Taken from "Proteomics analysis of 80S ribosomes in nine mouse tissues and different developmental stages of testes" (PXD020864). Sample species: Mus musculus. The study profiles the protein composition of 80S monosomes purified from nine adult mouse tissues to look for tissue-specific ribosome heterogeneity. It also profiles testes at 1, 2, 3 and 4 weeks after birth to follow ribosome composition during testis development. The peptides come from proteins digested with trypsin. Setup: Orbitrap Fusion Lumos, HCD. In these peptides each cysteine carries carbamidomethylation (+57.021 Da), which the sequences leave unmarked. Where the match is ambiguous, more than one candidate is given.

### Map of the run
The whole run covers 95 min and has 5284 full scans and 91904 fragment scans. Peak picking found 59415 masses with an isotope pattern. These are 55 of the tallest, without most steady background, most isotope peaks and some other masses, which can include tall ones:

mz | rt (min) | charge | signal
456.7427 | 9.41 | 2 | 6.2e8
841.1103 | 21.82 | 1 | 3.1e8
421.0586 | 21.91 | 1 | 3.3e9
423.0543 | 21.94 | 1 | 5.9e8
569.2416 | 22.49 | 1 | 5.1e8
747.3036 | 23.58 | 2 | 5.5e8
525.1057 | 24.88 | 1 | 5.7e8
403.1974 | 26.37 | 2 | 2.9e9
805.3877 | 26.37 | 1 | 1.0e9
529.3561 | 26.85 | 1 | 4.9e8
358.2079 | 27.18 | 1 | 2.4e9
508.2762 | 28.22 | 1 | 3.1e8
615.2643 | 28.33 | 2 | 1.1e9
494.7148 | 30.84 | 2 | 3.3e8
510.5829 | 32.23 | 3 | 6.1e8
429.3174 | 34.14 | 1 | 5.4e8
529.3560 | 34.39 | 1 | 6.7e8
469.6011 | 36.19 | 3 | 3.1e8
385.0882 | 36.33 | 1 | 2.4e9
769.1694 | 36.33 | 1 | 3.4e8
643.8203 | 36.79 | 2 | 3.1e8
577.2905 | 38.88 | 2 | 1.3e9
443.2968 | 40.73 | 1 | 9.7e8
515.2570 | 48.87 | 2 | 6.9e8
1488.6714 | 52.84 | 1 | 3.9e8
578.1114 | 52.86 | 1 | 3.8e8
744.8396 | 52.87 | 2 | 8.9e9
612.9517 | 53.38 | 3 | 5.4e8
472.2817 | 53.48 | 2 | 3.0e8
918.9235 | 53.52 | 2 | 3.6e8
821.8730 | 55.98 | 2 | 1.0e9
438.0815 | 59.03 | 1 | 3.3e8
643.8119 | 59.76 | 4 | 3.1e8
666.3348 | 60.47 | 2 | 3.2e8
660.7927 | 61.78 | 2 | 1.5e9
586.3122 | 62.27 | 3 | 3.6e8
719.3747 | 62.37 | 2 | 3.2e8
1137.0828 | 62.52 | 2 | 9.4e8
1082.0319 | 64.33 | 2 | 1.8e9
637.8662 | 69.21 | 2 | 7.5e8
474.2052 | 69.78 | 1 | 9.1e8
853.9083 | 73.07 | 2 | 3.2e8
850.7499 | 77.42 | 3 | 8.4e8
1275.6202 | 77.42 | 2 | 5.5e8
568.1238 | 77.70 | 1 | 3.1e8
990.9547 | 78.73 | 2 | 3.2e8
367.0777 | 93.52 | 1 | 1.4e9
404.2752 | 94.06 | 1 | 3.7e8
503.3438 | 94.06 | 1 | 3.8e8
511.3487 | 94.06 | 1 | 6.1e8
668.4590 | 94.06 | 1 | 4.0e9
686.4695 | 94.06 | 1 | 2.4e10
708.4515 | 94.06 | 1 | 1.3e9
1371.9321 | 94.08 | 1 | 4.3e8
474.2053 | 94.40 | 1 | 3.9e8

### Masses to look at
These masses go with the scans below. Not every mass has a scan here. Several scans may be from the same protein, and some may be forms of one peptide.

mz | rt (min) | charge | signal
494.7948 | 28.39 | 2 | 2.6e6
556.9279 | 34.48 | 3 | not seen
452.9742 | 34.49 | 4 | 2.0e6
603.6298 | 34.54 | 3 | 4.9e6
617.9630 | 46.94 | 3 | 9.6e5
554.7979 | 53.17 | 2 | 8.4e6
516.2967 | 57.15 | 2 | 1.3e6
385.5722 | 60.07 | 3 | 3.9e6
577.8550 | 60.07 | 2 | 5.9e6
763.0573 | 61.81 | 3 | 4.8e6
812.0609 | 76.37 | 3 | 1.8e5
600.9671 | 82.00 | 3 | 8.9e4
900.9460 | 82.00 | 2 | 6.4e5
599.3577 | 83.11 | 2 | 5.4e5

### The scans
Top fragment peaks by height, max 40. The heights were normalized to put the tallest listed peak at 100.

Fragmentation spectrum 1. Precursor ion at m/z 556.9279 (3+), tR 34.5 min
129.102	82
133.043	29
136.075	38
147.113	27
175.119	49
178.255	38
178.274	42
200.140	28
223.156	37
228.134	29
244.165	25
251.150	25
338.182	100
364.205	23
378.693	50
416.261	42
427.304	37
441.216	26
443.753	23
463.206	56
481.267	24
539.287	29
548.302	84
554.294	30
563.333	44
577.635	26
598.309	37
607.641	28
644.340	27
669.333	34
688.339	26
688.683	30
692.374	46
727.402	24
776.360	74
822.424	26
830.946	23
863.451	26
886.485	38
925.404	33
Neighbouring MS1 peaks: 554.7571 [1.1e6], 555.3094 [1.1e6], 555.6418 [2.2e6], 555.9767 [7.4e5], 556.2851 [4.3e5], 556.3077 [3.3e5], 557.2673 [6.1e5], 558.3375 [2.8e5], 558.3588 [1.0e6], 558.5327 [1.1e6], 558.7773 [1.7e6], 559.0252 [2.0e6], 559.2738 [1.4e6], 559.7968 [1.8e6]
Suggested sequence: KPMSQEEM[Oxidation]EFIQR
Probability correct: 60%
Other contenders: KPM[Oxidation]SQEEMEFIQR - 25%
These differ only in where the modification sits.
Source protein: Alpha-ketoglutarate dehydrogenase component 4 (Kgd4, Q9CQX8)
Peak annotations, assuming the first:
338.182  y5-NH3(2+)
175.119  y1
692.374  y5
563.333  y4
416.261  y3

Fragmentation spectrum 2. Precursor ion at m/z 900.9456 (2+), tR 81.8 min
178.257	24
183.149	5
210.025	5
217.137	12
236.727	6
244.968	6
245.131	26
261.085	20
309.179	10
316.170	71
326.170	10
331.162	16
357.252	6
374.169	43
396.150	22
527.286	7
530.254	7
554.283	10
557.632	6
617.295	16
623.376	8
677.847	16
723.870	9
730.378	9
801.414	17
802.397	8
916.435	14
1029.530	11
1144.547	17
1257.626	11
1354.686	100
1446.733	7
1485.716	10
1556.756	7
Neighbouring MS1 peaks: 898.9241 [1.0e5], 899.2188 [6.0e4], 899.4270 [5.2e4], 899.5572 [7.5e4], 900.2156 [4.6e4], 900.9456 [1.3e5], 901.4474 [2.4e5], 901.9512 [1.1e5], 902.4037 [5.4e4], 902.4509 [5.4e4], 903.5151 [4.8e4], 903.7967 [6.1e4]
Suggested sequence: MLAMPLDLDALSPEER
Probability correct: 99%
Other contenders: none close
Source protein: Large ribosomal subunit protein mL55 (Mrpl55, Q9CZ83)
Peak annotations:
1354.686  y12
316.170  b3
245.131  b2
1144.547  y10
801.414  y7
677.847  y12(2+)
617.295  y5
916.435  y8
217.137  a2
1257.626  y11
1029.530  y9
554.283  internal-PLDLD
326.170  internal-PLD
1485.716  y13
730.378  y6
1556.756  y14
530.254  y4

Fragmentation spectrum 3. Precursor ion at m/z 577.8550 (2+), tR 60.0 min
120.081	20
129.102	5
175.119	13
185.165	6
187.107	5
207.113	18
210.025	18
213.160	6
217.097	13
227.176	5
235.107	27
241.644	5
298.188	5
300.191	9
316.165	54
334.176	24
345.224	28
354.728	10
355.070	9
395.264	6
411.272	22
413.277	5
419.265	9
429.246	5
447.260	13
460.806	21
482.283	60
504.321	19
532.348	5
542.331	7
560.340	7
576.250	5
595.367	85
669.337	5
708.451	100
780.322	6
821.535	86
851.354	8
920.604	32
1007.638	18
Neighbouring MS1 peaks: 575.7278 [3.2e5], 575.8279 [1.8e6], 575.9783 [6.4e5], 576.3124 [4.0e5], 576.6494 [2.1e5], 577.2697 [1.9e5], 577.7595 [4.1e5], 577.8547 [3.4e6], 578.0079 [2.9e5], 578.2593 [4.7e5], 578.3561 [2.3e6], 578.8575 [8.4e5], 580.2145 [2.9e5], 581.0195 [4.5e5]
Suggested sequence: FSVLLLHGIR
Probability correct: 99%
Other contenders: none close
Source protein: Putative protein-lysine deacylase ABHD14B (Abhd14b, Q8VCR7)
Peak annotations:
708.451  y6
821.535  y7
595.367  y5
482.283  y4
316.165  b3-H2O
920.604  y8
345.224  y3
235.107  b2
334.176  b3
411.272  y7(2+)
460.806  y8(2+)
120.081  immonium F
504.321  y9(2+)
1007.638  y9
207.113  a2
217.097  b2-H2O
447.260  b4
175.119  y1
354.728  y6(2+)
300.191  internal-SVL
419.265  a4
542.331  b5-H2O
560.340  b5
213.160  internal-VL
185.165  internal-VL-CO
532.348  a5
227.176  internal-LL
298.188  y5(2+)
413.277  internal-SVLL
429.246  b4-H2O
187.107  internal-SV

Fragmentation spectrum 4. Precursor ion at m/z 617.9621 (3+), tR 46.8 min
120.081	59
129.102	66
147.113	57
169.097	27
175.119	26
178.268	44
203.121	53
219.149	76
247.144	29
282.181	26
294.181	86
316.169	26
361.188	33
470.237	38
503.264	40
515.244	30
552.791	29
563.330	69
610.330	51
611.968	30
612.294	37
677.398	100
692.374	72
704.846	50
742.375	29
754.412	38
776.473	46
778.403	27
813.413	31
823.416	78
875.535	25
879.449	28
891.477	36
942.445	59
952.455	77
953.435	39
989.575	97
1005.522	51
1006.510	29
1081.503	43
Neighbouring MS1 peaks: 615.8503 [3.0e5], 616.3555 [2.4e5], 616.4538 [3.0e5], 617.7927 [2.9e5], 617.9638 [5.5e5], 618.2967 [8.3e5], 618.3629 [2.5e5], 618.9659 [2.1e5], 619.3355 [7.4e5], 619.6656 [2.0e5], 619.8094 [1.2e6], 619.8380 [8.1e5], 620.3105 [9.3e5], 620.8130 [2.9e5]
Suggested sequence: [Carbamyl]-RKPMSQEEMEFIQR
Probability correct: 25%
Other contenders: other - 75%
Source protein: Alpha-ketoglutarate dehydrogenase component 4 (Kgd4, Q9CQX8), if the peptide is right
Peak annotations:
823.416  y6
952.455  y7
692.374  y5
563.330  y4
120.081  immonium F
1081.503  y8
612.294  parent-NH3(3+)
515.244  b8(2+)
611.968  parent-H2O(3+)
175.119  y1

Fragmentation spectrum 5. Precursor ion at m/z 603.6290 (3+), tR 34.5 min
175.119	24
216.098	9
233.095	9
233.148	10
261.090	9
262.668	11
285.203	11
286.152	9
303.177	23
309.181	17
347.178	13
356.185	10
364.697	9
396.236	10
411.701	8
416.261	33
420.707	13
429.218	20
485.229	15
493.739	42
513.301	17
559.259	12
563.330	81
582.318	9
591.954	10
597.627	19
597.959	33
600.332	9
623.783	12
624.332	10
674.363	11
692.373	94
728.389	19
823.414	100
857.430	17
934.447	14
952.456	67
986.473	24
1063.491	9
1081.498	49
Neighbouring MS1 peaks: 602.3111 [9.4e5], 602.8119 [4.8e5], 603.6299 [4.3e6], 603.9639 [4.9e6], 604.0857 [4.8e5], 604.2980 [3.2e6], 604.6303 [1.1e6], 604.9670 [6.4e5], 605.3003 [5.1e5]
Suggested sequence: RKPMSQEEMEFIQR
Probability correct: 99%
Other contenders: none close
Source protein: Alpha-ketoglutarate dehydrogenase component 4 (Kgd4, Q9CQX8)
Peak annotations:
823.414  y6
692.373  y5
563.330  y4
952.456  y7
1081.498  y8
493.739  b8(2+)
597.959  parent-NH3(3+)
416.261  y3
175.119  y1
986.473  b8
303.177  y2
429.218  b7(2+)
728.389  b6
597.627  parent-H2O(3+)
857.430  b7
513.301  b4
485.229  b8-NH3(2+)
934.447  y7-H2O
420.707  b7-NH3(2+)
623.783  b10(2+)
559.259  b9(2+)
674.363  y5-H2O
285.203  b2
356.185  b6-NH3(2+)
216.098  internal-SQ
600.332  b5
1063.491  y8-H2O
364.697  b6(2+)
233.095  internal-EM-CO
261.090  internal-EM
582.318  b5-H2O
286.152  y2-NH3

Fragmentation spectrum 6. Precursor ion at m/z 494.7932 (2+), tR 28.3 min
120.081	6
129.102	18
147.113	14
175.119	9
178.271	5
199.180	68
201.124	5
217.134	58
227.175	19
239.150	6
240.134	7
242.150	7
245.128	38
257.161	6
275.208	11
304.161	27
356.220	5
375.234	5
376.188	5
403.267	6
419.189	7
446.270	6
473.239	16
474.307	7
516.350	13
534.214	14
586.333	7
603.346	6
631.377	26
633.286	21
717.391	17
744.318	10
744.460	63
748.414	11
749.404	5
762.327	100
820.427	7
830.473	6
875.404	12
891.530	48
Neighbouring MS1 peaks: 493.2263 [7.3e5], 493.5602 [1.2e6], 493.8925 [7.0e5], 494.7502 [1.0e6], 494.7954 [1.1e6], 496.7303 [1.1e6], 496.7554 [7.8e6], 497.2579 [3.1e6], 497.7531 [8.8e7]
Suggested sequence: PFLDIQKK
Probability correct: 99%
Other contenders: none close
Source protein: NADH dehydrogenase [ubiquinone] iron-sulfur protein 5 (Ndufs5, Q99LY9)
Peak annotations:
744.460  y6
217.134  a2
891.530  y7
245.128  b2
631.377  y5
129.102  y1-H2O
473.239  b4
147.113  y1
516.350  y4
275.208  y2
242.150  internal-IQ
446.270  y7(2+)
403.267  y3
257.161  internal-QK
120.081  immonium F
376.188  internal-FLD

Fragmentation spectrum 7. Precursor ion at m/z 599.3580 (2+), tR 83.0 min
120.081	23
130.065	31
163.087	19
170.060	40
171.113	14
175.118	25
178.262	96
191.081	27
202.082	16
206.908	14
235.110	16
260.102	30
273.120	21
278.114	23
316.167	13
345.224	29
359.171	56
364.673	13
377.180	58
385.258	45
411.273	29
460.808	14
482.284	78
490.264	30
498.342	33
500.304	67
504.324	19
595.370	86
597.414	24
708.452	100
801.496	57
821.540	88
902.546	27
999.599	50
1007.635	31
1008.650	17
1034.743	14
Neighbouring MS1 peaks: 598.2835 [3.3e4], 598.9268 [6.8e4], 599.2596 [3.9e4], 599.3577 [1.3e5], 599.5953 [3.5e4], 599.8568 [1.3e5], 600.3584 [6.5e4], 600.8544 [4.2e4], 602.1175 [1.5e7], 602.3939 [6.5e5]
Relative to scan 3, the neutral mass is about 43.01 Da heavier. Shared peaks include scan 3's y4, y5, y6, y7, y7(2+), y8(2+), y9 and y9(2+). Moved by the same mass: scan 3's b2 to 278.114, b3 to 377.180, b4 to 490.264.
Suggested sequence: [Carbamyl]-FSVLLLHGIR
Probability correct: 85%
Other contenders: other - 15%
Source protein: Putative protein-lysine deacylase ABHD14B (Abhd14b, Q8VCR7)
Peak annotations:
708.452  y6
821.540  y7
595.370  y5
482.284  y4
377.180  b3
359.171  b3-H2O
1007.635  y9
260.102  b2-H2O
490.264  b4
345.224  y3
411.273  y7(2+)
191.081  b1
175.118  y1
120.081  immonium F
278.114  b2
163.087  a1
504.324  y9(2+)
460.808  y8(2+)
171.113  internal-GI

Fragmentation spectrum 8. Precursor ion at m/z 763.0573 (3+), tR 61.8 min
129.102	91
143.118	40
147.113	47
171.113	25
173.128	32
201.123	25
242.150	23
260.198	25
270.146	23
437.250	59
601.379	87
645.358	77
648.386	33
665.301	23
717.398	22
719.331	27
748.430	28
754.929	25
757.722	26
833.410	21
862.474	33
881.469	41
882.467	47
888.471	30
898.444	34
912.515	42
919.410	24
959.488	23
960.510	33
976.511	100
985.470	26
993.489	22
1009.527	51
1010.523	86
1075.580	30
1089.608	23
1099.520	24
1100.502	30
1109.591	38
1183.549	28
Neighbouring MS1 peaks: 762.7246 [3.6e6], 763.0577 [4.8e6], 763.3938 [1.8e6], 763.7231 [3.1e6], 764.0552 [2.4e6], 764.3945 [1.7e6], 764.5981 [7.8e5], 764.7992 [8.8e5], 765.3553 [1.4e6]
Suggested sequence: [Carbamyl]-AGVDQHEGTIKVQGQNLFFR
Probability correct: 30%
Other contenders: AGVDQHEGTIK[Carbamyl]VQGQNLFFR - 5%; other - 65%
These differ only in where the modification sits.
Source protein: a variant or close relative of Putative protein-lysine deacylase ABHD14B (Abhd14b, Q8VCR7), if the peptide is right
Peak annotations, assuming the first:
1009.527  y8
881.469  y7
717.398  y12-NH3(2+)

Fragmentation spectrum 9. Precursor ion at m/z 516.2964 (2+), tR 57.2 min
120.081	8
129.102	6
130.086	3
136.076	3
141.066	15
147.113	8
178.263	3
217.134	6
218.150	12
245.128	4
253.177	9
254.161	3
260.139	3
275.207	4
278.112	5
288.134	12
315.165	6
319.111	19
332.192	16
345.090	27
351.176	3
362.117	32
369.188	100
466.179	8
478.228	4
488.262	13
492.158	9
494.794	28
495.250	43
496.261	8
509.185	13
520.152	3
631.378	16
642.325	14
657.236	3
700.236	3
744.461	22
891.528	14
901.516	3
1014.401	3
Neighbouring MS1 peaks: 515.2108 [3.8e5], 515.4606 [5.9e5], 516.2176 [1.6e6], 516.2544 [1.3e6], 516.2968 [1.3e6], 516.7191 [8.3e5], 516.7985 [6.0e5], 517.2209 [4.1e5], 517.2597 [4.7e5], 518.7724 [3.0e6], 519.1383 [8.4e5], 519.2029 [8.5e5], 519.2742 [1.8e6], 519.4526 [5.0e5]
Against scan 6, the neutral mass is about 43.01 Da heavier. Recurring here: scan 6's y1, y2, y5, y6 and y7. Moved by the same mass: scan 6's b2 to 288.134.
Suggested sequence: [Carbamyl]-PFLDIQKK
Probability correct: 80%
Other contenders: other - 20%
Source protein: NADH dehydrogenase [ubiquinone] iron-sulfur protein 5 (Ndufs5, Q99LY9), if the peptide is right
Peak annotations:
744.461  y6
631.378  y5
141.066  b1
891.528  y7
288.134  b2
147.113  y1
120.081  immonium F
129.102  y1-H2O
275.207  y2
260.139  a2
130.086  y1-NH3

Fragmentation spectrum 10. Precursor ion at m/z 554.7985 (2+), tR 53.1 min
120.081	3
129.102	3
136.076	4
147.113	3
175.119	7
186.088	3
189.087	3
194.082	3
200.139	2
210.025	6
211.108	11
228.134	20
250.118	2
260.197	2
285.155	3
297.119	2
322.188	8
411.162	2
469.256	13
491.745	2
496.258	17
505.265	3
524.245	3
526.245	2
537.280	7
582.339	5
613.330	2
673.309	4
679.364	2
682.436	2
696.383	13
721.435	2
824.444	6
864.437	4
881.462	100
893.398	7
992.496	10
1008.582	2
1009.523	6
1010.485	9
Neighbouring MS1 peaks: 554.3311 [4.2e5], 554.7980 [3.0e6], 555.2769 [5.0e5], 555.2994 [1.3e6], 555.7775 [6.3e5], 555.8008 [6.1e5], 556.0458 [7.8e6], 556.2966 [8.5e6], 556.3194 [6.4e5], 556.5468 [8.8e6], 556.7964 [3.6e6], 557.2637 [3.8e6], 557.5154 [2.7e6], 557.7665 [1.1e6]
Suggested sequence: VQGQNLFFR
Probability correct: 99%
Other contenders: none close
Source protein: Putative protein-lysine deacylase ABHD14B (Abhd14b, Q8VCR7)
Peak annotations:
881.462  y7
228.134  b2
469.256  y3
696.383  y5
211.108  b2-NH3
992.496  y8-NH3
322.188  y2
175.119  y1
1009.523  y8
824.444  y6
582.339  y4
864.437  y7-NH3
186.088  internal-QG
285.155  b3
505.265  y8(2+)
120.081  immonium F
200.139  a2

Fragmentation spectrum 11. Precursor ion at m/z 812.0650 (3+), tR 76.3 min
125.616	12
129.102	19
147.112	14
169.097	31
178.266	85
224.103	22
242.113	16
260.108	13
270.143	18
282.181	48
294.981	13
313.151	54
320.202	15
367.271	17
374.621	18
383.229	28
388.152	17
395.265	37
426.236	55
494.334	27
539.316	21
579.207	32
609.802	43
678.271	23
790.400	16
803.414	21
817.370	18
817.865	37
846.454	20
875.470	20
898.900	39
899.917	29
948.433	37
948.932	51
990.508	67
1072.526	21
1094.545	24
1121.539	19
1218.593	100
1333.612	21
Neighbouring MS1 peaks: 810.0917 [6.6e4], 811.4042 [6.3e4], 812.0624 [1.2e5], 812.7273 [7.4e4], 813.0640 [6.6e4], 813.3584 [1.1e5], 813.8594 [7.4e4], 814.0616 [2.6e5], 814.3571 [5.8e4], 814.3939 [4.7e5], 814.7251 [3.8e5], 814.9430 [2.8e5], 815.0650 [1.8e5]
Suggested sequence: [Carbamyl]-TPALIVYGDQDPMGSSSFQHLK
Probability correct: 90%
Other contenders: none close
Source protein: Putative protein-lysine deacylase ABHD14B (Abhd14b, Q8VCR7)
Peak annotations:
1218.593  y11
990.508  y9
426.236  b4
313.151  b3
948.932  y17(2+) isotope
282.181  internal-PAL
609.802  y11(2+)
898.900  y16(2+)
395.265  internal-PALI
948.433  y17(2+)
169.097  internal-PA
494.334  internal-PALIV
224.103  b2-H2O
539.316  b5
1333.612  y12
846.454  y7
129.102  y1-H2O
1121.539  y10
817.370  y15(2+)
242.113  b2
147.112  y1

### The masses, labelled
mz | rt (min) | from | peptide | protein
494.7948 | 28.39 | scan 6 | PFLDIQKK | Ndufs5
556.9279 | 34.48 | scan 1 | KPMSQEEM[Oxidation]EFIQR (site uncertain) | Kgd4
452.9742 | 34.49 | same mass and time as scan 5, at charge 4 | RKPMSQEEMEFIQR | Kgd4
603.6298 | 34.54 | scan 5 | RKPMSQEEMEFIQR | Kgd4
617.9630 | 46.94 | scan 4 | [Carbamyl]-RKPMSQEEMEFIQR (only a guess) | Kgd4, if the peptide is right
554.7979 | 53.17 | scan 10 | VQGQNLFFR | Abhd14b
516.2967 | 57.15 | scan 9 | [Carbamyl]-PFLDIQKK (uncertain) | Ndufs5, if the peptide is right
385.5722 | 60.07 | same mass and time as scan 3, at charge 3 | FSVLLLHGIR | Abhd14b
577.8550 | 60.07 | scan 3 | FSVLLLHGIR | Abhd14b
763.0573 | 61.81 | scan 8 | [Carbamyl]-AGVDQHEGTIKVQGQNLFFR (only a guess) | a variant or close relative of Abhd14b, if the peptide is right
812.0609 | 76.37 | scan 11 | [Carbamyl]-TPALIVYGDQDPMGSSSFQHLK | Abhd14b
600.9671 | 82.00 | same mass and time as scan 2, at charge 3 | MLAMPLDLDALSPEER | Mrpl55
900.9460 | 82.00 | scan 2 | MLAMPLDLDALSPEER | Mrpl55
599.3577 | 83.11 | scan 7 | [Carbamyl]-FSVLLLHGIR | Abhd14b

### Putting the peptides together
- Scans 1 and 5: 2 peptides of Alpha-ketoglutarate dehydrogenase component 4 (Kgd4, Q9CQX8). These scans cover residues 85-98 of its 102 residues. Scan 4 may belong here too.
- Scans 3, 7, 10 and 11: 3 peptides of Putative protein-lysine deacylase ABHD14B (Abhd14b, Q8VCR7). These scans cover residues 13-21, 33-42 and 152-173 of its 210 residues. Scan 8 may belong here too.